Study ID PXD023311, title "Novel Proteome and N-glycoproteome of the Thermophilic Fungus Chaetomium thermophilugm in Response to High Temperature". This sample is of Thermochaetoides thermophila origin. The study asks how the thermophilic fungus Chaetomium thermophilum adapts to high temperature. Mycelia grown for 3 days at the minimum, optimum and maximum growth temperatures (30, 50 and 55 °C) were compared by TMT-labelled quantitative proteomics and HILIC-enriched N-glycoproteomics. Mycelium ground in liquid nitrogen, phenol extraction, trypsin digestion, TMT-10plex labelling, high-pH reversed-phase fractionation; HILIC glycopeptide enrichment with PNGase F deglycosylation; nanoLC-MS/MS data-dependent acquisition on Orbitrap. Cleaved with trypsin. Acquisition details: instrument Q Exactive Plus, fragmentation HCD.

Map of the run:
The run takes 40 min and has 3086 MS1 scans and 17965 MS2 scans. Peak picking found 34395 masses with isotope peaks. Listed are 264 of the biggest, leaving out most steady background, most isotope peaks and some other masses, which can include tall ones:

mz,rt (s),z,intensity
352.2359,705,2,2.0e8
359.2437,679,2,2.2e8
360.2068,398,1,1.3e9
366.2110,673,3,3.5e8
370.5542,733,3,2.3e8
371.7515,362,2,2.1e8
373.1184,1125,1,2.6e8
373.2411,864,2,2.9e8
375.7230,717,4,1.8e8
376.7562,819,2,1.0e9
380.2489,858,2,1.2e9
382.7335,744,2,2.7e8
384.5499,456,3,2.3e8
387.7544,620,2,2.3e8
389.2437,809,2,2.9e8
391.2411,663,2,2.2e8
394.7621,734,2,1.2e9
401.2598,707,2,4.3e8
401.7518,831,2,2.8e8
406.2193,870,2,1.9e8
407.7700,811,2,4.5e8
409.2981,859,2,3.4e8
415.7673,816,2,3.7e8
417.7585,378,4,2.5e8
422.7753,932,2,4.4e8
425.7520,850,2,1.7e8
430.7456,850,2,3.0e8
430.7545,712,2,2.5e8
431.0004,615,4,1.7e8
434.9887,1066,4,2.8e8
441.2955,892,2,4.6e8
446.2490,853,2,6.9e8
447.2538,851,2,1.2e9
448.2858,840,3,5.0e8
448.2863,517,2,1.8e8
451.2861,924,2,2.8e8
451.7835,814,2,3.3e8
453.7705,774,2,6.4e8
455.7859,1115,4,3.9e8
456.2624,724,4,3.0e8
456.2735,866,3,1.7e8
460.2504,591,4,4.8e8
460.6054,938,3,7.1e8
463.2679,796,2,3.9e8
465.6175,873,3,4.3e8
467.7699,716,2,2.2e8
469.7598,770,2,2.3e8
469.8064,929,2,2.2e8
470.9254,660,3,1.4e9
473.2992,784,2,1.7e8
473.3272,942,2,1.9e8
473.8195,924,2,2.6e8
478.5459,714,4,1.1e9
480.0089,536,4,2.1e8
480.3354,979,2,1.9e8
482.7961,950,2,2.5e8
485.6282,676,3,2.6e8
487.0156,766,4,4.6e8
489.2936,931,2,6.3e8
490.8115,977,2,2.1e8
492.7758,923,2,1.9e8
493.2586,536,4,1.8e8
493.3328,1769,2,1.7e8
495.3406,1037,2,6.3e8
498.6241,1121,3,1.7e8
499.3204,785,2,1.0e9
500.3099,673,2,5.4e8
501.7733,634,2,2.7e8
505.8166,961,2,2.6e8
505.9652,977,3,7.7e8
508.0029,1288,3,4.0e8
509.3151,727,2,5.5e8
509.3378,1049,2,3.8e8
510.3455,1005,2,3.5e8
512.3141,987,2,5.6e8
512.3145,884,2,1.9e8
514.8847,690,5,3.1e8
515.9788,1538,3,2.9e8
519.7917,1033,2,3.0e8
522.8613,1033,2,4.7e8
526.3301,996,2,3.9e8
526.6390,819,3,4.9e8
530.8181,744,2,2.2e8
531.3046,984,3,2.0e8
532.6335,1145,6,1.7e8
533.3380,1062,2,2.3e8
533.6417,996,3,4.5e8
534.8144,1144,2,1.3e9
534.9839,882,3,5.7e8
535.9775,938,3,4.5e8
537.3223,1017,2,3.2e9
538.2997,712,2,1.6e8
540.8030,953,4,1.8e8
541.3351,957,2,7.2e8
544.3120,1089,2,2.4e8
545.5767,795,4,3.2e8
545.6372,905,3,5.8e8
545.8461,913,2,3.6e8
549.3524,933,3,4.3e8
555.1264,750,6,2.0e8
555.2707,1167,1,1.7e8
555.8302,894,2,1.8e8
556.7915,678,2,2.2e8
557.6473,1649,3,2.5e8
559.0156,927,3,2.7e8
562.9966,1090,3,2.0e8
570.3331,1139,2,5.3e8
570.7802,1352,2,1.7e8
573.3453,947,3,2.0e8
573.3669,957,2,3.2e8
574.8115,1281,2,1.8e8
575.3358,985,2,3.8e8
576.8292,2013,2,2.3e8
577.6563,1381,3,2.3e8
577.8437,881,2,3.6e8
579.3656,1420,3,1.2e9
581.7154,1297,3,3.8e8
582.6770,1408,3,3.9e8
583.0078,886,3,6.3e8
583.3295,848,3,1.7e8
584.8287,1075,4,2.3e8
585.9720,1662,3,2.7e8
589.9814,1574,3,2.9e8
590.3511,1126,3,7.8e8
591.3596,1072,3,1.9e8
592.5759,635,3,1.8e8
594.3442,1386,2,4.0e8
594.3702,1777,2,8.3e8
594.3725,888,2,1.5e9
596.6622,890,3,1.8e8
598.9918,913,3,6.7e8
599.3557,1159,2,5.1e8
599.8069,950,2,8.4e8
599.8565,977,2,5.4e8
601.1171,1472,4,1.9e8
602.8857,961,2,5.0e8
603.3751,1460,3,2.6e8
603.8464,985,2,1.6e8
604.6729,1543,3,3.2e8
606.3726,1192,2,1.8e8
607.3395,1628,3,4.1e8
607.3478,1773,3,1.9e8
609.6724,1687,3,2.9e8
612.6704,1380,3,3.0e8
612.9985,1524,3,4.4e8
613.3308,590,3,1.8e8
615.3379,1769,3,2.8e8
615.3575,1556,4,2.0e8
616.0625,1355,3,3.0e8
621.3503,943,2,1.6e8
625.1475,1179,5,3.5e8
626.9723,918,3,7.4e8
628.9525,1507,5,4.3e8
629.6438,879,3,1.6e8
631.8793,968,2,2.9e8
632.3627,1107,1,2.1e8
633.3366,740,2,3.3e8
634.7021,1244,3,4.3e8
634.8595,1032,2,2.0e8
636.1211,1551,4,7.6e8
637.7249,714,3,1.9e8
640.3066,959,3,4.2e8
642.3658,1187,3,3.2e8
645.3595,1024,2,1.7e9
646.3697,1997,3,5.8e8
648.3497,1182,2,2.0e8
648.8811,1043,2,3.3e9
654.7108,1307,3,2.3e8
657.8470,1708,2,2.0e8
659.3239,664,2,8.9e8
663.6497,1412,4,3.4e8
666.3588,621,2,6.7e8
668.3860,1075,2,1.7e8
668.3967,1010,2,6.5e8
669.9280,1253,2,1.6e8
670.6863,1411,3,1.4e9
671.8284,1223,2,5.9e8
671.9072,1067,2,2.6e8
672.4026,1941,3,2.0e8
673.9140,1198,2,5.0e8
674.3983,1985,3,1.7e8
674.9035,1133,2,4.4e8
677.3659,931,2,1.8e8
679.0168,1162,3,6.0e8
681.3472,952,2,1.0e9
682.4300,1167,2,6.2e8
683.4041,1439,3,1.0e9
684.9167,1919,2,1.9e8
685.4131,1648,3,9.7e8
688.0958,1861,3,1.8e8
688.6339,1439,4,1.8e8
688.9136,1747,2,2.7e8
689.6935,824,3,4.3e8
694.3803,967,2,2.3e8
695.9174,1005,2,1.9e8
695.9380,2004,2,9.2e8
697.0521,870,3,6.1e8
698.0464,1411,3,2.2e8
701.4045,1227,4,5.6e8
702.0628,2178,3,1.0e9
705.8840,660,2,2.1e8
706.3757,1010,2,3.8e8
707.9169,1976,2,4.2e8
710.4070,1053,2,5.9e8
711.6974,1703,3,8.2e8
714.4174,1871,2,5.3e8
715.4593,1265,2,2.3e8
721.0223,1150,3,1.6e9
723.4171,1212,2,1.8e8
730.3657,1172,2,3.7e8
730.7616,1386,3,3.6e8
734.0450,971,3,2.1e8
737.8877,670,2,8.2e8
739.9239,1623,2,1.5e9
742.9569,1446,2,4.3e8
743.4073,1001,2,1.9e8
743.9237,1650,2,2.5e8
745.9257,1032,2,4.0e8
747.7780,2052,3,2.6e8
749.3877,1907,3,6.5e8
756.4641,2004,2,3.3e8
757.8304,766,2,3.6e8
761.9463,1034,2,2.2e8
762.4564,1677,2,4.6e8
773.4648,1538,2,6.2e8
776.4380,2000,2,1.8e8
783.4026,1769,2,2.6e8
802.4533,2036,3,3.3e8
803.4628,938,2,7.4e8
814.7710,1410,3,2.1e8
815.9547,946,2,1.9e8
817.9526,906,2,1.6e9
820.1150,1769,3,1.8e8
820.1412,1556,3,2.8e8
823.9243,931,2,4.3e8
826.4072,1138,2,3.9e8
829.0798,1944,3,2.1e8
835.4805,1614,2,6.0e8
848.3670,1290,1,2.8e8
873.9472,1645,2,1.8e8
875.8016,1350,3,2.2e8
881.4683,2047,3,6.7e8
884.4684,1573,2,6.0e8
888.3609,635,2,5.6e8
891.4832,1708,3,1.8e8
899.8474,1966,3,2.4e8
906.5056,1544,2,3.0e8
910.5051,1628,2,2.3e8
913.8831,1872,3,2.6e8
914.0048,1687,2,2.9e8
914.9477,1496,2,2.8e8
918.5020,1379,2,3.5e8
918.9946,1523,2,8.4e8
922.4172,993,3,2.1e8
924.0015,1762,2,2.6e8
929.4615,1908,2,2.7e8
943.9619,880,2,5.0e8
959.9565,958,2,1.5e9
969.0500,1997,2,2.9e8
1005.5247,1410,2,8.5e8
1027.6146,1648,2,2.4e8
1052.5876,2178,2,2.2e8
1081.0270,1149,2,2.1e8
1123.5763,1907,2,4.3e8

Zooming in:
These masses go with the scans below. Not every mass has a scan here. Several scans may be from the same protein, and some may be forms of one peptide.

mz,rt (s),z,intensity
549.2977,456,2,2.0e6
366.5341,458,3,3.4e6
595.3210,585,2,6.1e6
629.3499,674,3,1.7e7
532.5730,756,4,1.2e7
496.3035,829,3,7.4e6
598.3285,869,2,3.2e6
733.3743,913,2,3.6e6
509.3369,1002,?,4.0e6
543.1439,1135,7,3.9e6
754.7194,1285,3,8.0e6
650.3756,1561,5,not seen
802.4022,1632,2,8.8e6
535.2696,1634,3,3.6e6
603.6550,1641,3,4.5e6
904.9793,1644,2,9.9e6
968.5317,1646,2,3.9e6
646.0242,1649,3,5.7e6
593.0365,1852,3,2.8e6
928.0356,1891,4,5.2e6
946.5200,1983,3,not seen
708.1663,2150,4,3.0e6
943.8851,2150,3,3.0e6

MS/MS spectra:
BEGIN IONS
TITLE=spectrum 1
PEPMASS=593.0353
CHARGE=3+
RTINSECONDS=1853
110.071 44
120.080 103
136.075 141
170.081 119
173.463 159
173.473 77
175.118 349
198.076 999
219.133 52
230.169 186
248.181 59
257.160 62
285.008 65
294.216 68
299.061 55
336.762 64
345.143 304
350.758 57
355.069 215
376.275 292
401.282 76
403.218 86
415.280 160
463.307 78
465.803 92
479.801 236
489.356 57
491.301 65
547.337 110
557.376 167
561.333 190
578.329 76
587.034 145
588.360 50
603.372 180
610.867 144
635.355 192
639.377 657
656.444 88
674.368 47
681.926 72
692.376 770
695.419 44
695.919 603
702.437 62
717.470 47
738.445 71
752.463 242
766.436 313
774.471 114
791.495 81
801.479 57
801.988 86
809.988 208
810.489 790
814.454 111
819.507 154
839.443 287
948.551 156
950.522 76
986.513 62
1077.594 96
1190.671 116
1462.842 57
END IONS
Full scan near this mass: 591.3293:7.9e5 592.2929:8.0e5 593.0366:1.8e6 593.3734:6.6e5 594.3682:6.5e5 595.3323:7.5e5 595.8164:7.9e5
Leading candidate: [+229.1629]-K[+229.1629]LEEYVGLLVR, probability 99%
Peaks accounted for: 136.08 imm(Y); 175.12 y1; 230.17 whole tag; 257.16 y2-NH3; 294.22 b1 2+; 350.76 b2 2+; 415.28 b3 2+; 479.80 b4 2+; 557.38 y5; 561.33 b5 2+; 587.03 precursor-H2O 3+; 610.87 b6 2+; 639.38 b7 2+; 656.44 y6; 695.92 b8 2+; 752.46 b9 2+; 801.99 b10 2+; 819.51 y7; 948.55 y8; 1077.59 y9; 1190.67 y10

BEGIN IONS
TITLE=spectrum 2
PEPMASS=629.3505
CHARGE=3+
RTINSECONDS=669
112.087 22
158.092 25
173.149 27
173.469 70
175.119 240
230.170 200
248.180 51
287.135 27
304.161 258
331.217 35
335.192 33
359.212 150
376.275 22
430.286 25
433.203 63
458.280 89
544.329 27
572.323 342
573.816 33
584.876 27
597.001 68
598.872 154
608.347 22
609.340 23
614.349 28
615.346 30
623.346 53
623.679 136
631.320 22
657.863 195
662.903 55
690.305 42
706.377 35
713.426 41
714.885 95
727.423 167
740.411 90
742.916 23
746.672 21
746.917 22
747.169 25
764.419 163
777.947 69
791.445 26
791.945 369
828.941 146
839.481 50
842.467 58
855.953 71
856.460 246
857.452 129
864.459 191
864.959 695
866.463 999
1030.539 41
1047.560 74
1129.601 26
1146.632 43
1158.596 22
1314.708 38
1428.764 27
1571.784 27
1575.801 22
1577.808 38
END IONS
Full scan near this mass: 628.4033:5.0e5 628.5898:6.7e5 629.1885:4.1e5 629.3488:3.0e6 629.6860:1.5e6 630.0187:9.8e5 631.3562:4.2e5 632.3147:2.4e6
Leading candidate: [+229.1629]-EVNPAVK[+229.1629]QEEER, probability 99%
Peaks accounted for: 112.09 imm(R-NH3); 158.09 y1-NH3; 175.12 y1; 230.17 whole tag; 287.14 y2-NH3; 304.16 y2; 331.22 a1; 359.21 b1; 430.29 a2; 433.20 y3; 458.28 b2; 544.33 a3; 572.32 b3; 573.82 y7 2+; 598.87 b7 2+; 609.34 y8 2+; 623.35 precursor-H2O 3+; 623.68 precursor-NH3 3+; 657.86 y9 2+; 662.90 b8 2+; 690.31 y5; 706.38 y10-NH3 2+; 714.89 y10 2+; 727.42 b9 2+; 740.41 b5; 764.42 y11 2+; 791.95 b10 2+; 839.48 b6; 856.46 b11 2+; 1030.54 y6-NH3; 1047.56 y6; 1129.60 y7-NH3; 1146.63 y7; 1314.71 y9; 1428.76 y10

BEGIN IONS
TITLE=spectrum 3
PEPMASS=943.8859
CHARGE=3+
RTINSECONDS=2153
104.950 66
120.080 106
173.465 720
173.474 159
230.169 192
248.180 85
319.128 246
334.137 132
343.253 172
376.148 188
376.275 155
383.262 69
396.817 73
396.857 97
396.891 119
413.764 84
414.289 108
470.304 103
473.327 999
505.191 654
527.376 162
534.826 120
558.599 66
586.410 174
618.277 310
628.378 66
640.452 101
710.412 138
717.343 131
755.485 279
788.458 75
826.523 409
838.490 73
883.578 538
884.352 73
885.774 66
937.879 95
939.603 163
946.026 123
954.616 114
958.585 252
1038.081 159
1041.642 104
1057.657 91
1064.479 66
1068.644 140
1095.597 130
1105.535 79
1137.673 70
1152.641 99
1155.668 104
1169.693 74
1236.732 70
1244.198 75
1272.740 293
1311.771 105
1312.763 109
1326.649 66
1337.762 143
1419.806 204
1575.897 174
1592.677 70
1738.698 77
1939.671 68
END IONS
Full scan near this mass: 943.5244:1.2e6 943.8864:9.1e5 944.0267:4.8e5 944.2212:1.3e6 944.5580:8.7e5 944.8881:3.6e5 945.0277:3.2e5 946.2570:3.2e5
Leading candidate: [+229.1629]-LALIDAIESVGVFGGTVPESLRK[+229.1629], probability 99%
Peaks accounted for: 120.08 imm(F); 230.17 whole tag; 343.25 b1; 376.28 y1; 414.29 b2; 527.38 b3; 640.45 b4; 710.41 y11 2+; 755.49 b5; 788.46 y13 2+; 826.52 b6; 937.88 precursor-H2O 3+; 939.60 b7; 946.03 y16 2+; 958.59 y6; 1038.08 y18 2+; 1057.66 y7; 1068.64 b8; 1095.60 y19 2+; 1137.67 b9-H2O; 1155.67 b9; 1236.73 b10-H2O; 1244.20 y22 2+; 1272.74 y10; 1311.77 b11; 1419.81 y11; 1575.90 y13

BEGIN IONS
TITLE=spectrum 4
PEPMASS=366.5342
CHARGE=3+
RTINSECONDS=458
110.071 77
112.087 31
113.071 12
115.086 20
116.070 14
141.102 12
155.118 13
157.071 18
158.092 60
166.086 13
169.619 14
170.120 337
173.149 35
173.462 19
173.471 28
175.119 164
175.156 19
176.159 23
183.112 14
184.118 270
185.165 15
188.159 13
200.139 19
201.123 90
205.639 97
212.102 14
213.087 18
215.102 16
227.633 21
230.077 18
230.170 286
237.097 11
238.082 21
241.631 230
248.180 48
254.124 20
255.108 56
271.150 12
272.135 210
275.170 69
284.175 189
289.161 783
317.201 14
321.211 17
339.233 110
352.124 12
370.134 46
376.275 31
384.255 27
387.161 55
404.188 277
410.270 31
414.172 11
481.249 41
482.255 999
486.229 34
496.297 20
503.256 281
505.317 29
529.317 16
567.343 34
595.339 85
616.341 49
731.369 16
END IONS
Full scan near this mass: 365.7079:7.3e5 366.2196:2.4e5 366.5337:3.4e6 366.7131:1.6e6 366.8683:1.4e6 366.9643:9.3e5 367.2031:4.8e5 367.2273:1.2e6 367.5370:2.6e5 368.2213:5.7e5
Leading candidate: [+229.1629]-HN[+0.9840]IVDNR, probability 99%
Peaks accounted for: 110.07 imm(H); 112.09 imm(R-NH3); 158.09 y1-NH3; 175.12 y1; 184.12 b1 2+; 215.10 int. VD; 230.08 int. DN; 230.17 whole tag; 241.63 b2 2+; 271.15 y2-H2O; 272.14 y2-NH3; 289.16 y2; 339.23 a1; 387.16 y3-NH3; 404.19 y3; 482.26 b2; 486.23 y4-NH3; 503.26 y4; 567.34 a3; 595.34 b3; 616.34 y5; 731.37 y6

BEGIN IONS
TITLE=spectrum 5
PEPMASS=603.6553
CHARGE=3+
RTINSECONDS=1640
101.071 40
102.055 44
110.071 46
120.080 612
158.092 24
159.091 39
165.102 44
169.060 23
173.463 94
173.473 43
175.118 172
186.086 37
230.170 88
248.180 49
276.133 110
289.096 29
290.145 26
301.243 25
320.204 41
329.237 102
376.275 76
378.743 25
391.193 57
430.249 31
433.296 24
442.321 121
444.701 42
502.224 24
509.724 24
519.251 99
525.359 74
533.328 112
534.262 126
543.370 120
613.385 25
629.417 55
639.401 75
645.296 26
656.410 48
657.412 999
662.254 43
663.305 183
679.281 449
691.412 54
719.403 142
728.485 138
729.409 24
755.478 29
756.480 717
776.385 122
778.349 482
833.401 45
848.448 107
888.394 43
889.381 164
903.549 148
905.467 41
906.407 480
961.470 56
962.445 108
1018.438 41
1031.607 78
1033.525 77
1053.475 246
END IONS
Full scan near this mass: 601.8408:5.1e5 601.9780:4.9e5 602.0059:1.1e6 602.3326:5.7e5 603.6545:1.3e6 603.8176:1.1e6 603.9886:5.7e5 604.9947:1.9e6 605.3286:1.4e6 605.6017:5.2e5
Leading candidate: [+229.1629]-VLTNVFQVC[+57.0215]QTDR, probability 99%
Peaks accounted for: 101.07 imm(Q); 120.08 imm(F); 158.09 y1-NH3; 175.12 y1; 230.17 whole tag; 276.13 int. FQ; 289.10 int. C[+57.0215]Q; 290.15 y2; 301.24 a1; 329.24 b1; 391.19 y3; 442.32 b2; 444.70 y7-H2O 2+; 502.22 y4-NH3; 519.25 y4; 525.36 b3-H2O; 543.37 b3; 629.42 a4; 639.40 b4-H2O; 657.41 b4; 662.25 y5-NH3; 679.28 y5; 728.49 a5; 756.48 b5; 778.35 y6; 888.39 y7-H2O; 889.38 y7-NH3; 903.55 b6; 906.41 y7; 1031.61 b7; 1053.48 y8

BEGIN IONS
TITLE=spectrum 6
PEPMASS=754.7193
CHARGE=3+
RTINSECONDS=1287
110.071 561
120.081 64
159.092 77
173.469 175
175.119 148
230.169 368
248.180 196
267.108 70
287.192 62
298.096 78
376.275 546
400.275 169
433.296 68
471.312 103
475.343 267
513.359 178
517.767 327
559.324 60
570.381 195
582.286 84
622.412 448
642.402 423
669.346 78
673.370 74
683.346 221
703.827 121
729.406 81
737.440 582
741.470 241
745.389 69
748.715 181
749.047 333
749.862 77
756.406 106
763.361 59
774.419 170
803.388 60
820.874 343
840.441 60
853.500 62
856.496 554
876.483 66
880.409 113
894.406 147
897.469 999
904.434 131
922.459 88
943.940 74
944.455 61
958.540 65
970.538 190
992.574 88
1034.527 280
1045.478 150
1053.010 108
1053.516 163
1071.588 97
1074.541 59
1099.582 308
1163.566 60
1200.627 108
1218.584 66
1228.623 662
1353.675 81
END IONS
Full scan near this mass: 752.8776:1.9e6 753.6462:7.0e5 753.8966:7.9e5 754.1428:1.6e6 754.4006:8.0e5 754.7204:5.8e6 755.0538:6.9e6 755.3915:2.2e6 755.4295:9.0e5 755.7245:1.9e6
Leading candidate: [+229.1629]-GIIEVDNEEHC[+57.0215]DFVK[+229.1629], probability 99%
Peaks accounted for: 110.07 imm(H); 120.08 imm(F); 230.17 whole tag; 267.11 int. EH; 287.19 b1; 298.10 int. HC[+57.0215]; 376.28 y1; 400.28 b2; 475.34 y2; 513.36 b3; 517.77 y6 2+; 582.29 y7 2+; 622.41 y3; 642.40 b4; 683.35 b10 2+; 703.83 y9 2+; 737.44 y4; 741.47 b5; 748.72 precursor-H2O 3+; 749.05 precursor-NH3 3+; 763.36 b11 2+; 820.87 b12 2+; 856.50 b6; 894.41 b13 2+; 897.47 y5; 943.94 b14 2+; 970.54 b7; 1034.53 y6; 1071.59 a8; 1099.58 b8; 1163.57 y7; 1200.63 a9; 1228.62 b9

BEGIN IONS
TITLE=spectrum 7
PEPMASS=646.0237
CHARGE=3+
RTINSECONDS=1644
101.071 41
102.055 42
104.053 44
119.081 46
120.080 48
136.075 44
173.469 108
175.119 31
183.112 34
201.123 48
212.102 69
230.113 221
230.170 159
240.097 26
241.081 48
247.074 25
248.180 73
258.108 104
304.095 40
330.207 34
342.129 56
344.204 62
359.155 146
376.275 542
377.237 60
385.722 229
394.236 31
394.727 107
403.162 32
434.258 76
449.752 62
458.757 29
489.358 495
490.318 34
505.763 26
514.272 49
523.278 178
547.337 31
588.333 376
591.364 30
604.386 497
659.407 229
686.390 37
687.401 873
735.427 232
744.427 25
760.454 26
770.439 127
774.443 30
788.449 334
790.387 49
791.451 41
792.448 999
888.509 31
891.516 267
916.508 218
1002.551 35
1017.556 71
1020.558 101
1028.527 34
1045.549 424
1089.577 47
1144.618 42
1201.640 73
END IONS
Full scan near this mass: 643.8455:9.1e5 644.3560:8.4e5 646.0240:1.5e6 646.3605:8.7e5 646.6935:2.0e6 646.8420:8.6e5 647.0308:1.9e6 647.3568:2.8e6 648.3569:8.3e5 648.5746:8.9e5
Leading candidate: [+229.1629]-FGPGVTQEVGMDLK[+229.1629], probability 99%
Peaks accounted for: 101.07 imm(Q); 102.06 imm(E); 104.05 imm(M); 120.08 imm(F); 183.11 int. VT-H2O; 201.12 int. VT; 212.10 int. GPG; 230.11 int. TQ; 230.17 whole tag; 240.10 int. QE-H2O; 247.07 int. MD; 258.11 int. QE; 304.10 int. GMD; 359.16 int. TQE; 376.28 y1; 377.24 b1; 403.16 int. VGMD; 434.26 b2; 489.36 y2; 588.33 b4; 604.39 y3; 659.41 a5; 687.40 b5; 735.43 y4; 760.45 a6; 770.44 b6-H2O; 774.44 y5-H2O; 788.45 b6; 792.45 y5; 888.51 a7; 891.52 y6; 916.51 b7; 1002.55 y7-H2O; 1017.56 a8; 1020.56 y7; 1028.53 b8-NH3; 1045.55 b8; 1144.62 b9; 1201.64 b10

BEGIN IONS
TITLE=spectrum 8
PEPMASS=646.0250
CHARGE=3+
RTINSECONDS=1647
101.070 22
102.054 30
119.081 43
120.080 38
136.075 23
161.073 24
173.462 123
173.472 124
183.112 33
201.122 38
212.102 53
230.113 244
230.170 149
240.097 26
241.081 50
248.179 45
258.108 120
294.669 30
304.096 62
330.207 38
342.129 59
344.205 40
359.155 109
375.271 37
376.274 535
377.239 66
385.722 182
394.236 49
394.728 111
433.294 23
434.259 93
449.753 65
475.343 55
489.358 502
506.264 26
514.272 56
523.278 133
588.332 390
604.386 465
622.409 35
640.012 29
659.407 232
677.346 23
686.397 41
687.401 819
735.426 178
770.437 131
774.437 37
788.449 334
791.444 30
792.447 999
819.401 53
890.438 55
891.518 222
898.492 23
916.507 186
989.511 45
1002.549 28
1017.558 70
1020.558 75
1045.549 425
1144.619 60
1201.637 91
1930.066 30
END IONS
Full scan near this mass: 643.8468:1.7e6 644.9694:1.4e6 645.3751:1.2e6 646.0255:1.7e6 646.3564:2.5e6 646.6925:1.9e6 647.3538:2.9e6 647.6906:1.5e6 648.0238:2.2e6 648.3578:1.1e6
Same precursor as scan 7 and at about the same time. Shared peaks include that scan's b10, y1, y2, y3, y4, y5, y6 and y7.
Leading candidate: [+229.1629]-FGPGVTQEVGMDLK[+229.1629], probability 99%
Peaks accounted for: 101.07 imm(Q); 102.05 imm(E); 120.08 imm(F); 183.11 int. VT-H2O; 201.12 int. VT; 212.10 int. GPG; 230.11 int. TQ; 230.17 whole tag; 240.10 int. QE-H2O; 258.11 int. QE; 304.10 int. GMD; 359.16 int. TQE; 376.27 y1; 377.24 b1; 434.26 b2; 489.36 y2; 588.33 b4; 604.39 y3; 659.41 a5; 687.40 b5; 735.43 y4; 770.44 b6-H2O; 774.44 y5-H2O; 788.45 b6; 792.45 y5; 891.52 y6; 898.49 b7-H2O; 916.51 b7; 1002.55 y7-H2O; 1017.56 a8; 1020.56 y7; 1045.55 b8; 1144.62 b9; 1201.64 b10

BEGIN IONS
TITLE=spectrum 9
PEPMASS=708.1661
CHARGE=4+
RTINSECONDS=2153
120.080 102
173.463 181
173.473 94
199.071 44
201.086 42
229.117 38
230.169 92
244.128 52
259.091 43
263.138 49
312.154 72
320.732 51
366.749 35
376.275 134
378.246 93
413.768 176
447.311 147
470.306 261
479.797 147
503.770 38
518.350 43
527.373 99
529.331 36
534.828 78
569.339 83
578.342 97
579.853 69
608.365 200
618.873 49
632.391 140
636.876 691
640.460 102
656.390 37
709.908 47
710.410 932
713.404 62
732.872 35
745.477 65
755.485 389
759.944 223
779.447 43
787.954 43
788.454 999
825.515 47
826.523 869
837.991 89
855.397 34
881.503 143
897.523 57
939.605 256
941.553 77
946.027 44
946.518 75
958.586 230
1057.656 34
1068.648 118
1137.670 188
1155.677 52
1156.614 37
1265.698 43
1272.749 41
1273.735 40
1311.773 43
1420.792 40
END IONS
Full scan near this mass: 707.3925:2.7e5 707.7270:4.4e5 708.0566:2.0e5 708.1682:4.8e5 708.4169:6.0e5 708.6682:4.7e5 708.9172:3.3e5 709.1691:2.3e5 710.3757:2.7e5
Same neutral mass as scan 3, at another charge and at about the same time. Recurring here: that scan's b11, y1, y6, y7, y10, y11 2+, y13 2+ and y16 2+.
Leading candidate: [+229.1629]-LALIDAIESVGVFGGTVPESLRK[+229.1629], probability 99%
Peaks accounted for: 120.08 imm(F); 229.12 int. ID; 230.17 whole tag; 244.13 int. SVG; 366.75 y4 2+; 376.28 y1; 479.80 y6 2+; 527.37 b3; 529.33 y7 2+; 579.85 y8 2+; 608.37 y9 2+; 636.88 y10 2+; 640.46 b4; 710.41 y11 2+; 755.49 b5; 759.94 y12 2+; 779.45 y13-H2O 2+; 788.45 y13 2+; 826.52 b6; 837.99 y14 2+; 881.50 y15 2+; 939.61 b7; 941.55 y6-NH3; 946.03 y16 2+; 958.59 y6; 1057.66 y7; 1068.65 b8; 1137.67 b9-H2O; 1155.68 b9; 1272.75 y10; 1311.77 b11

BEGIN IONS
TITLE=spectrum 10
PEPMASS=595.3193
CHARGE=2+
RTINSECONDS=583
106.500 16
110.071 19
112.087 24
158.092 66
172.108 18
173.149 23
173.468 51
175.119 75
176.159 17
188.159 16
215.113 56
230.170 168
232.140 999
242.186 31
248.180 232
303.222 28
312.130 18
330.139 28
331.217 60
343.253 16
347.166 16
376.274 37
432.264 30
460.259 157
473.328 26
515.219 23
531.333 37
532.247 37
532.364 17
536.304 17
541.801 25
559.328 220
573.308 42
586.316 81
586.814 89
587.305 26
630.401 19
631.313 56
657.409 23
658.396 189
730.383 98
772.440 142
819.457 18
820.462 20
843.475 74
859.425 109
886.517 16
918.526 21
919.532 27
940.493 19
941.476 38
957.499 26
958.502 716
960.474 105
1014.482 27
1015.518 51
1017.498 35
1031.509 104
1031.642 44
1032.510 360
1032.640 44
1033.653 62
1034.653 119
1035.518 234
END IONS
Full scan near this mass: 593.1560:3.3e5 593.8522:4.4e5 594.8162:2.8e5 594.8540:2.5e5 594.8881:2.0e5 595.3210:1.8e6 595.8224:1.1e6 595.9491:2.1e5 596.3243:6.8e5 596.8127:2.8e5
Leading candidate: [+229.1629]-TEVVNADGR, probability 99%
Peaks accounted for: 112.09 imm(R-NH3); 158.09 y1-NH3; 175.12 y1; 215.11 y2-NH3; 230.17 whole tag; 232.14 y2; 303.22 a1; 330.14 y3-NH3; 331.22 b1; 347.17 y3; 432.26 a2; 460.26 b2; 515.22 y5-NH3; 531.33 a3; 532.25 y5; 559.33 b3; 586.32 precursor-H2O 2+; 586.81 precursor-NH3 2+; 630.40 a4; 631.31 y6; 658.40 b4; 730.38 y7; 772.44 b5; 843.48 b6; 859.43 y8; 940.49 b7-H2O; 941.48 b7-NH3; 958.50 b7; 1015.52 b8

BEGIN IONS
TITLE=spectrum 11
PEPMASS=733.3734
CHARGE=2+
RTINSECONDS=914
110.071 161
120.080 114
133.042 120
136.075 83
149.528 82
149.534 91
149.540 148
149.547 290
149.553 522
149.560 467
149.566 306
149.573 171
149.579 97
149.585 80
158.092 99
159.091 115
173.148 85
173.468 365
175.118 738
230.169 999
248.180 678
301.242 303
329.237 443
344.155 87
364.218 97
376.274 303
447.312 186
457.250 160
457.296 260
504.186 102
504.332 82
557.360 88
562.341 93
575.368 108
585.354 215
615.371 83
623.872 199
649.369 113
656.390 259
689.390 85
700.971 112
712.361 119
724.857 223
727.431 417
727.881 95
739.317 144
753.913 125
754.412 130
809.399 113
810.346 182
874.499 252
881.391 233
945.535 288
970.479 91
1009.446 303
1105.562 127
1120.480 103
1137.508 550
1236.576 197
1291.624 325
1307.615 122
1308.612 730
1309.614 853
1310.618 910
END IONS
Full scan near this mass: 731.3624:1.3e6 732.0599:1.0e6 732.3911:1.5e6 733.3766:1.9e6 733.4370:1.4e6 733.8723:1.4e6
Leading candidate: [+229.1629]-VQQAAFAC[+57.0215]ADR, probability 99%
Peaks accounted for: 120.08 imm(F); 133.04 imm(C(cam)); 158.09 y1-NH3; 175.12 y1; 230.17 whole tag; 301.24 a1; 329.24 b1; 344.16 y3-NH3; 457.30 b2; 504.19 y4-NH3; 557.36 a3; 585.35 b3; 656.39 b4; 724.86 precursor-NH3 2+; 727.43 b5; 739.32 y6; 810.35 y7; 874.50 b6; 881.39 y8; 945.54 b7; 1009.45 y9; 1105.56 b8; 1120.48 y10-NH3; 1137.51 y10; 1291.62 b10

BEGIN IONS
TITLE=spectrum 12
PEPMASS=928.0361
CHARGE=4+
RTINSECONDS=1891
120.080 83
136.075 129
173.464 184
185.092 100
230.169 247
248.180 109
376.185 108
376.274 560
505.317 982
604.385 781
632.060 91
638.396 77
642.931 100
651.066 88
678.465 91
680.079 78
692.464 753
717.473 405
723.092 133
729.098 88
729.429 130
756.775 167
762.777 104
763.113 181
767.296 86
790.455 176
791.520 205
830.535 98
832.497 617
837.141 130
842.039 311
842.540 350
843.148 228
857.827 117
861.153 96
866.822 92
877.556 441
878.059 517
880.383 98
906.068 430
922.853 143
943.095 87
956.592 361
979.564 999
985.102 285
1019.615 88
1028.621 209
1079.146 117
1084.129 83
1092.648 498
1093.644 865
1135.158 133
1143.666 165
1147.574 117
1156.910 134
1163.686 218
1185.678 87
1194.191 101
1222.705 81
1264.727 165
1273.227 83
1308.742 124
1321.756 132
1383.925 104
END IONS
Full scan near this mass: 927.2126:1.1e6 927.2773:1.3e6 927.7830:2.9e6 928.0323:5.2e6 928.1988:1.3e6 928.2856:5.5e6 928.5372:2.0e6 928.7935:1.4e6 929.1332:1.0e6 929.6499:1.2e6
Leading candidate: [+229.1629]-K[+229.1629]LRPFIAVPTTAGTGSETTGTAIFDLVEK[+229.1629] picked at isotope +1, probability 99%
Peaks accounted for: 120.08 imm(F); 230.17 whole tag; 376.19 int. IFD; 376.27 y1; 505.32 y2; 604.39 y3; 642.93 b7 2+; 692.46 b8 2+; 717.47 y4; 729.10 b17 3+; 729.43 b17 3+ M+1; 762.78 b18 3+; 763.11 b18 3+ M+1; 791.52 b10 2+; 832.50 y5; 842.04 b11 2+; 842.54 b11 2+ M+1; 877.56 b12 2+; 878.06 b12 2+ M+1; 906.07 b13 2+; 956.59 b14 2+; 979.56 y6; 985.10 b15 2+; 1019.62 b16-H2O 2+; 1028.62 b16 2+; 1084.13 b17-H2O 2+; 1092.65 y7; 1093.64 y7 M+1; 1135.16 b18-NH3 2+; 1143.67 b18 2+; 1163.69 y8; 1185.68 b19-NH3 2+; 1194.19 b19 2+; 1222.71 b20 2+; 1264.73 y9; 1273.23 b21 2+; 1308.74 b22 2+; 1321.76 y10; 1383.93 b8

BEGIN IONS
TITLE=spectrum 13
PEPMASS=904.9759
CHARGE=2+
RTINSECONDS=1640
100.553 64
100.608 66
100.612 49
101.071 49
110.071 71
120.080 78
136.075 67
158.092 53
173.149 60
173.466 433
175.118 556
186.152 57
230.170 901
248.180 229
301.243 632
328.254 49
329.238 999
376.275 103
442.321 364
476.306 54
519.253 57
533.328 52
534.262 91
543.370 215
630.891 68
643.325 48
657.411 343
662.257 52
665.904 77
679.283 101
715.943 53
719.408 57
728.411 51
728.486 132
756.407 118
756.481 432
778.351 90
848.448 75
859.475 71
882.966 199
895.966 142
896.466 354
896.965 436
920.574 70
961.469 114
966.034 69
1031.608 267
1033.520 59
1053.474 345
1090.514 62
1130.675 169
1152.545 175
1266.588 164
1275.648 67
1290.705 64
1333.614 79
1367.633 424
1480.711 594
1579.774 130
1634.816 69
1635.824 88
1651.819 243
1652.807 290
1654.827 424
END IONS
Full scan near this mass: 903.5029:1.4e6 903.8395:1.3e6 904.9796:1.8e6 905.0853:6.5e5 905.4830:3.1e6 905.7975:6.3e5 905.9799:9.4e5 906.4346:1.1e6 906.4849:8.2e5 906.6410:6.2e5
The same neutral mass as scan 5, in a different charge state and at about the same time. Recurring here: scan 5's b4, b5, b7, y1, y4, y5, y6 and y8.
Leading candidate: [+229.1629]-VLTNVFQVC[+57.0215]QTDR, probability 99%
Peaks accounted for: 101.07 imm(Q); 120.08 imm(F); 158.09 y1-NH3; 175.12 y1; 230.17 whole tag; 301.24 a1; 329.24 b1; 442.32 b2; 519.25 y4; 543.37 b3; 657.41 b4; 662.26 y5-NH3; 679.28 y5; 728.49 a5; 756.48 b5; 778.35 y6; 895.97 precursor-H2O 2+; 896.47 precursor-NH3 2+; 896.97 precursor-NH3 2+ M+1; 1031.61 b7; 1053.47 y8; 1130.68 b8; 1152.55 y9; 1266.59 y10; 1290.71 b9; 1367.63 y11; 1480.71 y12

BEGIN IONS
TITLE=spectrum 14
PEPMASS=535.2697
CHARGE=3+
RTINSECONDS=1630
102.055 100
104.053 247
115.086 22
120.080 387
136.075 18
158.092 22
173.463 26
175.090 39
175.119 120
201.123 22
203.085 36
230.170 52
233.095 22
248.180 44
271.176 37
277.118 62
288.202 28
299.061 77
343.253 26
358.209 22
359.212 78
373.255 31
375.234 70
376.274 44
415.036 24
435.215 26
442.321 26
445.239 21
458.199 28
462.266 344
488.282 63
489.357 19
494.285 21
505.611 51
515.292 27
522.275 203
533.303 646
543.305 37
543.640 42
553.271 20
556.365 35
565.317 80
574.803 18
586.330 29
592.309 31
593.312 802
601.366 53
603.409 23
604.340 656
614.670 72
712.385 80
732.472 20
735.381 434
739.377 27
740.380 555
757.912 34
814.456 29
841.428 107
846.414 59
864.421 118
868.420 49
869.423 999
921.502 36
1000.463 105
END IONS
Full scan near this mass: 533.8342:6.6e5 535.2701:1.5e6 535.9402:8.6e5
Leading candidate: [+229.1629]-EYAFEMAASSIR, probability 99%
Peaks accounted for: 102.06 imm(E); 104.05 imm(M); 120.08 imm(F); 136.08 imm(Y); 158.09 y1-NH3; 175.09 int. MA-CO; 175.12 y1; 201.12 int. SI; 203.09 int. MA; 230.17 whole tag; 271.18 y2-NH3; 277.12 int. FE; 288.20 y2; 358.21 y3-NH3; 359.21 b1; 375.23 y3; 445.24 y4-NH3; 462.27 y4; 494.29 a2; 515.29 y5-H2O; 522.28 b2; 533.30 y5; 565.32 a3; 586.33 y6-H2O; 593.31 b3; 604.34 y6; 712.39 a4; 735.38 y7; 740.38 b4; 841.43 a5; 846.41 y8-H2O; 864.42 y8; 869.42 b5; 1000.46 b6

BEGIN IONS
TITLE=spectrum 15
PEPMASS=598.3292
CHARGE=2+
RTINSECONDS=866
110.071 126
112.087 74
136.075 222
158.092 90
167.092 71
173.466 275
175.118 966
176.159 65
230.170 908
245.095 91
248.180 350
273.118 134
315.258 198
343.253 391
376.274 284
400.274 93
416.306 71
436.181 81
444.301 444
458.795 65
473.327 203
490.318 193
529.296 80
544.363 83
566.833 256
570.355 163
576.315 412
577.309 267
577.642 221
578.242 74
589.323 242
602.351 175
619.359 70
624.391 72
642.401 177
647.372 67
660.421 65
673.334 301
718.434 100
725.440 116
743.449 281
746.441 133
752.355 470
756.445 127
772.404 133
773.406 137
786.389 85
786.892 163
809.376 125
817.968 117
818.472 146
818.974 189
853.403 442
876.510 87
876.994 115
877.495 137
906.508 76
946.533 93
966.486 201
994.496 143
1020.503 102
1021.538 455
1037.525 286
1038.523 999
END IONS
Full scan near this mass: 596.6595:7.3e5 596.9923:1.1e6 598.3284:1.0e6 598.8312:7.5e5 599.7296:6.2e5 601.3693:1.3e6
Leading candidate: [+229.1629]-LTPTTYDR, probability 99%
Peaks accounted for: 112.09 imm(R-NH3); 136.08 imm(Y); 158.09 y1-NH3; 175.12 y1; 230.17 whole tag; 273.12 y2-NH3; 315.26 a1; 343.25 b1; 416.31 a2; 436.18 y3-NH3; 444.30 b2; 578.24 int. PTTYD; 589.32 precursor-H2O 2+; 624.39 b4-H2O; 642.40 b4; 725.44 b5-H2O; 743.45 b5; 752.36 y6; 853.40 y7; 906.51 b6; 1021.54 b7

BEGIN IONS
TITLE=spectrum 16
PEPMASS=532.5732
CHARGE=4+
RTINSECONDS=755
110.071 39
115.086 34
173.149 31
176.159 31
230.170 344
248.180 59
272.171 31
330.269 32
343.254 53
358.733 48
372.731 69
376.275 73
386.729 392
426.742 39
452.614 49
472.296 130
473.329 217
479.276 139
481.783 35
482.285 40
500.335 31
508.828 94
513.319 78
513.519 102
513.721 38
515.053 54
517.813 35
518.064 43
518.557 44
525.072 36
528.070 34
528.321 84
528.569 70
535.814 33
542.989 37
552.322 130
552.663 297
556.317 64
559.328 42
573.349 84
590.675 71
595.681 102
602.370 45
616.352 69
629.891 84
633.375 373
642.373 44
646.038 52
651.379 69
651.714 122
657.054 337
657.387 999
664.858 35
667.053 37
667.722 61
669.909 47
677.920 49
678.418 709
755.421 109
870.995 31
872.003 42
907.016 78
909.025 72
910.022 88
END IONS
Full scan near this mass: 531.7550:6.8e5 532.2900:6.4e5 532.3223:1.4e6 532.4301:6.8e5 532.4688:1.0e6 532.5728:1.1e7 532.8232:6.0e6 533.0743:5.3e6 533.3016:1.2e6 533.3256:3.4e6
Leading candidate: [+229.1629]-LESGRPLEK[+229.1629]E[+57.0215]PK[+229.1629], probability 60%; alternatively [+229.1629]-LESGRPLE[+57.0215]K[+229.1629]EPK[+229.1629], probability 15%; alternatively other, probability 25%
The site of the modification is ambiguous.
Peaks accounted for, taking the likeliest candidate: 230.17 whole tag; 343.25 b1; 376.28 y1; 386.73 b5 2+; 426.74 b6-NH3 2+; 452.61 y7 3+; 472.30 b2; 473.33 y2; 508.83 y4 2+; 528.07 precursor-H2O 4+; 528.32 precursor-NH3 4+; 528.57 precursor-NH3 4+ M+1; 552.32 b10 3+; 552.66 y10 3+; 556.32 b8 2+; 559.33 b3; 573.35 y5 2+; 595.68 y11 3+; 616.35 b4; 629.89 y6 2+; 669.91 y7-NH3 2+; 678.42 y7 2+; 755.42 b5-NH3

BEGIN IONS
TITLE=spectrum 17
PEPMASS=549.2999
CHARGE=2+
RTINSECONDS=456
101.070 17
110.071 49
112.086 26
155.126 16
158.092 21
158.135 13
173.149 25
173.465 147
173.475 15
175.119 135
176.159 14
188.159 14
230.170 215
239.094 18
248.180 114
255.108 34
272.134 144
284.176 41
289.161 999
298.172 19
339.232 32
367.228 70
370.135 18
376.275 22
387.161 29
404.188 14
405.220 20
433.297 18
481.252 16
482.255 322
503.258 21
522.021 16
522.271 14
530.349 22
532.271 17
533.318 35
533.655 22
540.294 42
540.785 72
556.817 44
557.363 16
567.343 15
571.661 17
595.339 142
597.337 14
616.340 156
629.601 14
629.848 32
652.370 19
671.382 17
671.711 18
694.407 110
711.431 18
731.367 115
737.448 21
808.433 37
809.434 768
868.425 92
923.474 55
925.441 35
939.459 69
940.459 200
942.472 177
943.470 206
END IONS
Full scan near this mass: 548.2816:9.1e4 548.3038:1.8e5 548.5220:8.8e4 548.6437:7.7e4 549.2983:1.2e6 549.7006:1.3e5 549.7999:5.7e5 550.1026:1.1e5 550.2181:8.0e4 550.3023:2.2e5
Same neutral mass as scan 4, at another charge and at about the same time. Recurring here: scan 4's b2, b3, y1, y2, y3, y4, y5 and y6.
Leading candidate: [+229.1629]-HN[+0.9840]IVDNR, probability 99%
Peaks accounted for: 110.07 imm(H); 112.09 imm(R-NH3); 158.09 y1-NH3; 175.12 y1; 230.17 whole tag; 272.13 y2-NH3; 289.16 y2; 339.23 a1; 367.23 b1; 387.16 y3-NH3; 404.19 y3; 405.22 b5 2+; 482.26 b2; 503.26 y4; 540.29 precursor-H2O 2+; 540.79 precursor-NH3 2+; 567.34 a3; 595.34 b3; 616.34 y5; 694.41 b4; 731.37 y6; 809.43 b5; 923.47 b6

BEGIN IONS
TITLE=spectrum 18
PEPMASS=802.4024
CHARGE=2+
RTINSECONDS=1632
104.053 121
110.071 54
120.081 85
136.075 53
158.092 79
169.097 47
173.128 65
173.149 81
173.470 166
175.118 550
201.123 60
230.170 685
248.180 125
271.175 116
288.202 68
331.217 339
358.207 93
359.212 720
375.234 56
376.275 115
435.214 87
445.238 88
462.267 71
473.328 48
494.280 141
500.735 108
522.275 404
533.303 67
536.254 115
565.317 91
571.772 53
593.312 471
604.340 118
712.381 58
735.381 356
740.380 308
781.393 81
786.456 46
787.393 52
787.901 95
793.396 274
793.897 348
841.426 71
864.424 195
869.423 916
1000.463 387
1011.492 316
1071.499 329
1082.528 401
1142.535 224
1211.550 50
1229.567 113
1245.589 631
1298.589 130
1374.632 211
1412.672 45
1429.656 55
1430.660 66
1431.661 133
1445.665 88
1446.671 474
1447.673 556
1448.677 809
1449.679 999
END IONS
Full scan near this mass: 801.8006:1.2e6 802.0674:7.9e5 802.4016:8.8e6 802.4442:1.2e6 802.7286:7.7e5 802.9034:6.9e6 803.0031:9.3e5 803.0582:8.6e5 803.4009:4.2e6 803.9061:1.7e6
Same neutral mass as scan 14, at another charge and at about the same time. Recurring here: that scan's y1, y2, y3, y4, y5, y6, y7 and y8.
Leading candidate: [+229.1629]-EYAFEMAASSIR, probability 99%
Peaks accounted for: 104.05 imm(M); 120.08 imm(F); 136.08 imm(Y); 158.09 y1-NH3; 173.13 int. SI-CO; 175.12 y1; 201.12 int. SI; 230.17 whole tag; 271.18 y2-NH3; 288.20 y2; 331.22 a1; 358.21 y3-NH3; 359.21 b1; 375.23 y3; 445.24 y4-NH3; 462.27 y4; 494.28 a2; 522.28 b2; 533.30 y5; 565.32 a3; 593.31 b3; 604.34 y6; 712.38 a4; 735.38 y7; 740.38 b4; 793.40 precursor-H2O 2+; 793.90 precursor-H2O 2+ M+1; 841.43 a5; 864.42 y8; 869.42 b5; 1000.46 b6; 1011.49 y9; 1071.50 b7; 1082.53 y10; 1142.54 b8; 1211.55 b9-H2O; 1229.57 b9; 1245.59 y11; 1298.59 b10-H2O

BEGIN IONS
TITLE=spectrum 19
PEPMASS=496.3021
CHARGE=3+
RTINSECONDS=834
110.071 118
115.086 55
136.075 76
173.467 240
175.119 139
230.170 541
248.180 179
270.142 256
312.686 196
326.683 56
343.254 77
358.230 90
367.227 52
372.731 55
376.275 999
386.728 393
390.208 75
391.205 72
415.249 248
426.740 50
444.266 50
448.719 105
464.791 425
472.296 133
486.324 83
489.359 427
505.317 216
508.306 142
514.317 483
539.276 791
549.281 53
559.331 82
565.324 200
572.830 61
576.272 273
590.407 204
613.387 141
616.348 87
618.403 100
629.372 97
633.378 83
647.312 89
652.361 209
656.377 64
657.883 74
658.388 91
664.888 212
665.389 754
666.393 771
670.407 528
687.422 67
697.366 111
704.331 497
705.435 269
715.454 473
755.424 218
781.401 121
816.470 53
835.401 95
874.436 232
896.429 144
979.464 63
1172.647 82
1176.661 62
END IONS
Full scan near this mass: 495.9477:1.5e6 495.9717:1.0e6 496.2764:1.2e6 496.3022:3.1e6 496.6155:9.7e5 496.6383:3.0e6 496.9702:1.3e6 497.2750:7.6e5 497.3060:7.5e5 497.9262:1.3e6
Leading candidate: [+229.1629]-LESGRPLEK[+229.1629], probability 99%
Peaks accounted for: 230.17 whole tag; 343.25 b1; 358.23 y4 2+; 376.28 y1; 386.73 b5 2+; 426.74 b6-NH3 2+; 464.79 y6 2+; 472.30 b2; 505.32 y2; 508.31 y7 2+; 559.33 b3; 572.83 y8 2+; 616.35 b4; 618.40 y3; 715.45 y4; 755.42 b5-NH3
Probably mixed in: [+229.1629]-HGDIEDTIK[+229.1629], charge 3, m/z 495.95; its peaks: 489.36 y2; 539.28 b3; 590.41 y3; 652.36 b4; 705.44 y4; 781.40 b5; 896.43 b6

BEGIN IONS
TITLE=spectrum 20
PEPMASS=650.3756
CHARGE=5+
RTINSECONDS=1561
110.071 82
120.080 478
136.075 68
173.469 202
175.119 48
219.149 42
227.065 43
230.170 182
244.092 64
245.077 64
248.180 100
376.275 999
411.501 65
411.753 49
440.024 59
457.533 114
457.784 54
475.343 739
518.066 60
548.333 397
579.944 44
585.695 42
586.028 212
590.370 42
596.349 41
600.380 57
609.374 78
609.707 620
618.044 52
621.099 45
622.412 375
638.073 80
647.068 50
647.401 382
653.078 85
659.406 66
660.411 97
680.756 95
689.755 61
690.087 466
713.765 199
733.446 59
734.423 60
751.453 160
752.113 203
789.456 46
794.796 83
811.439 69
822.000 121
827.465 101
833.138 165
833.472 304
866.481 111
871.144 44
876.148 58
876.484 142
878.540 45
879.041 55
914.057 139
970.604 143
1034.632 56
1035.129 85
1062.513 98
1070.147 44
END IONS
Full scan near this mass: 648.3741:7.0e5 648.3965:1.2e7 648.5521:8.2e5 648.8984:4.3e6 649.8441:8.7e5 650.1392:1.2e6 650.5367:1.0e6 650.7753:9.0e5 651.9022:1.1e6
Leading candidate: [+229.1629]-K[+229.1629]GELHK[+229.1629]FDLALQANEDEFVK[+229.1629], probability 95%
Peaks accounted for: 110.07 imm(H); 120.08 imm(F); 227.07 int. ED-H2O; 230.17 whole tag; 244.09 int. NE; 245.08 int. ED; 376.28 y1; 475.34 y2; 548.33 b8 3+; 586.03 b9 3+; 609.71 b10 3+; 622.41 y3; 647.40 b11 3+; 690.09 b12 3+; 713.77 b13 3+; 733.45 y4-H2O; 734.42 y4-NH3; 751.45 y4; 794.80 b15 3+; 822.00 b8 2+; 833.14 b16 3+; 833.47 b16 3+ M+1; 866.48 y5; 876.15 b17 3+; 876.48 b17 3+ M+1; 878.54 b9 2+; 879.04 b9 2+ M+1; 914.06 b10 2+; 970.60 b11 2+; 1034.63 b12 2+; 1035.13 b12 2+ M+1; 1070.15 b13 2+

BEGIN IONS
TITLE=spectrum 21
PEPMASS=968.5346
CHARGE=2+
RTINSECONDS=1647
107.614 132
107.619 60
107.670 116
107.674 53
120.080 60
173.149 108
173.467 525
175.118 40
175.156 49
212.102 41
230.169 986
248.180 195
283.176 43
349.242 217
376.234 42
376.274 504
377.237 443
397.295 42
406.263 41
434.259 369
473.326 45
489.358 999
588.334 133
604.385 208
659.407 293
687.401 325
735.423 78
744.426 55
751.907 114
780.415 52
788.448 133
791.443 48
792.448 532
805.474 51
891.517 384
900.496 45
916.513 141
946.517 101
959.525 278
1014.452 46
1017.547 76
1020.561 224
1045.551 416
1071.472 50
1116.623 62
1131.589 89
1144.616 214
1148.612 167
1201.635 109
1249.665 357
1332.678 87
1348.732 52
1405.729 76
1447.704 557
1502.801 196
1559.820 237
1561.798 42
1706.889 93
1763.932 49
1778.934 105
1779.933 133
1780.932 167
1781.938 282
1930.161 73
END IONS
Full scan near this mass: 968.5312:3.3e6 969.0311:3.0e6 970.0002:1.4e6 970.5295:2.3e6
Same neutral mass as scan 8, at another charge and at about the same time. The peaks in common include that scan's b10, y1, y2, y3, y4, y5, y6 and y7.
Leading candidate: [+229.1629]-FGPGVTQEVGMDLK[+229.1629], probability 99%
Peaks accounted for: 120.08 imm(F); 212.10 int. GPG; 230.17 whole tag; 349.24 a1; 376.27 y1; 377.24 b1; 406.26 a2; 434.26 b2; 489.36 y2; 588.33 b4; 604.39 y3; 659.41 a5; 687.40 b5; 735.42 y4; 751.91 y12 2+; 780.42 y13 2+; 788.45 b6; 792.45 y5; 891.52 y6; 916.51 b7; 959.53 precursor-H2O 2+; 1017.55 a8; 1020.56 y7; 1045.55 b8; 1116.62 a9; 1131.59 y8-NH3; 1144.62 b9; 1148.61 y8; 1201.64 b10; 1249.67 y9; 1332.68 b11; 1348.73 y10; 1447.70 b12; 1502.80 y12; 1559.82 y13

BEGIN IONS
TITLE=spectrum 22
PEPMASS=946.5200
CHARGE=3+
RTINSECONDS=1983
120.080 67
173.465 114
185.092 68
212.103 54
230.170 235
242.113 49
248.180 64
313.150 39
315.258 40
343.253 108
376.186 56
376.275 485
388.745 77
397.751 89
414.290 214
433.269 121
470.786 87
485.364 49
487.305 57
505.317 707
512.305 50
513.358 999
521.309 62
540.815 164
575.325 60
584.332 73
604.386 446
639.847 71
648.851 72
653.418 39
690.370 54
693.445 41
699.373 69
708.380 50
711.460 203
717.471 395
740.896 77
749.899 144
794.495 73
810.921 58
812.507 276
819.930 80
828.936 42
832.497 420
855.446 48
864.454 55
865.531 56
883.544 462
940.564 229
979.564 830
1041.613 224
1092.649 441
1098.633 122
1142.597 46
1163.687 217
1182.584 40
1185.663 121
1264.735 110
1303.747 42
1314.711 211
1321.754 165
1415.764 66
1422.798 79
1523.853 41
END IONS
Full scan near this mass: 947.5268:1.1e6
Leading candidate: [+229.1629]-IAVPTTAGTGSETTGTAIFDLVEK[+229.1629], probability 99%
Peaks accounted for: 120.08 imm(F); 230.17 whole tag; 315.26 a1; 343.25 b1; 376.19 int. IFD; 376.28 y1; 414.29 b2; 485.36 a3; 487.31 y2-H2O; 505.32 y2; 513.36 b3; 604.39 y3; 693.45 b5-H2O; 711.46 b5; 717.47 y4; 794.50 b6-H2O; 812.51 b6; 832.50 y5; 865.53 b7-H2O; 883.54 b7; 940.56 b8; 979.56 y6; 1041.61 b9; 1092.65 y7; 1098.63 b10; 1163.69 y8; 1185.66 b11; 1264.74 y9; 1303.75 y10-H2O; 1314.71 b12; 1321.75 y10; 1415.76 b13; 1422.80 y11; 1523.85 y12

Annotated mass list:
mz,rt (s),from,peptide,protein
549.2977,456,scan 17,[+229.1629]-HN[+0.9840]IVDNR,Septin-like protein (G0S572)
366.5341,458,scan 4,[+229.1629]-HN[+0.9840]IVDNR,Septin-like protein (G0S572)
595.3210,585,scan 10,[+229.1629]-TEVVNADGR,Septin-like protein (G0S572)
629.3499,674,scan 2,[+229.1629]-EVNPAVK[+229.1629]QEEER,Septin-like protein (G0S572)
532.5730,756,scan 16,[+229.1629]-LESGRPLEK[+229.1629]E[+57.0215]PK[+229.1629] (uncertain),"Septin-like protein (G0S572), if the peptide is right"
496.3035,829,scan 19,[+229.1629]-LESGRPLEK[+229.1629],Septin-like protein (G0S572)
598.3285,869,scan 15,[+229.1629]-LTPTTYDR,Sulfite reductase [NADPH] flavoprotein component-like protein (G0S8T8)
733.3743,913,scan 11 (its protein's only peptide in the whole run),[+229.1629]-VQQAAFAC[+57.0215]ADR,1-phosphatidylinositol 4-kinase (G0S0J6) (rests on one peptide)
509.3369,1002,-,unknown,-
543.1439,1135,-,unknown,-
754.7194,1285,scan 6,[+229.1629]-GIIEVDNEEHC[+57.0215]DFVK[+229.1629],Septin-like protein (G0S572)
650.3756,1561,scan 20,[+229.1629]-K[+229.1629]GELHK[+229.1629]FDLALQANEDEFVK[+229.1629],Protein CSN12 homolog (G0SCE3)
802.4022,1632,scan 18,[+229.1629]-EYAFEMAASSIR,Sulfite reductase [NADPH] flavoprotein component-like protein (G0S8T8)
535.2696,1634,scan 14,[+229.1629]-EYAFEMAASSIR,Sulfite reductase [NADPH] flavoprotein component-like protein (G0S8T8)
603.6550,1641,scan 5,[+229.1629]-VLTNVFQVC[+57.0215]QTDR,Protein CSN12 homolog (G0SCE3)
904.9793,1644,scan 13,[+229.1629]-VLTNVFQVC[+57.0215]QTDR,Protein CSN12 homolog (G0SCE3)
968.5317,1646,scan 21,[+229.1629]-FGPGVTQEVGMDLK[+229.1629],Sulfite reductase [NADPH] flavoprotein component-like protein (G0S8T8)
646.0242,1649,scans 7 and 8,[+229.1629]-FGPGVTQEVGMDLK[+229.1629],Sulfite reductase [NADPH] flavoprotein component-like protein (G0S8T8)
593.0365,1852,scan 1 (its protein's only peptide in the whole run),[+229.1629]-K[+229.1629]LEEYVGLLVR,Uncharacterized protein (G0S175) (rests on one peptide)
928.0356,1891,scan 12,[+229.1629]-K[+229.1629]LRPFIAVPTTAGTGSETTGTAIFDLVEK[+229.1629] picked at isotope +1,Sulfite reductase [NADPH] flavoprotein component-like protein (G0S8T8)
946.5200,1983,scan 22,[+229.1629]-IAVPTTAGTGSETTGTAIFDLVEK[+229.1629],Sulfite reductase [NADPH] flavoprotein component-like protein (G0S8T8)
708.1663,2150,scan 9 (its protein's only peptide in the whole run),[+229.1629]-LALIDAIESVGVFGGTVPESLRK[+229.1629],Phosphotransferase (G0SA67) (rests on one peptide)
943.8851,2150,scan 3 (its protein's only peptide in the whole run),[+229.1629]-LALIDAIESVGVFGGTVPESLRK[+229.1629],Phosphotransferase (G0SA67) (rests on one peptide)

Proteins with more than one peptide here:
- Scans 2, 4, 6, 10, 17 and 19: 5 peptides of Septin-like protein (CTHT_0032480, G0S572, Chaetomium thermophilum). These scans cover residues 310-316, 414-422, 432-446, 490-501 and 562-570 of its 580 residues. Scan 16 may belong here too.
- Scans 5, 13 and 20: 2 peptides of Protein CSN12 homolog (CTHT_0056910, G0SCE3, Chaetomium thermophilum). These scans cover residues 191-203 and 317-336 of its 439 residues.
- Scans 7, 8, 12, 14, 15, 18, 21 and 22: 5 peptides of Sulfite reductase [NADPH] flavoprotein component-like protein (CTHT_0043350, G0S8T8, Chaetomium thermophilum). These scans cover residues 655-662, 1108-1133 and 1241-1269 of its 1530 residues.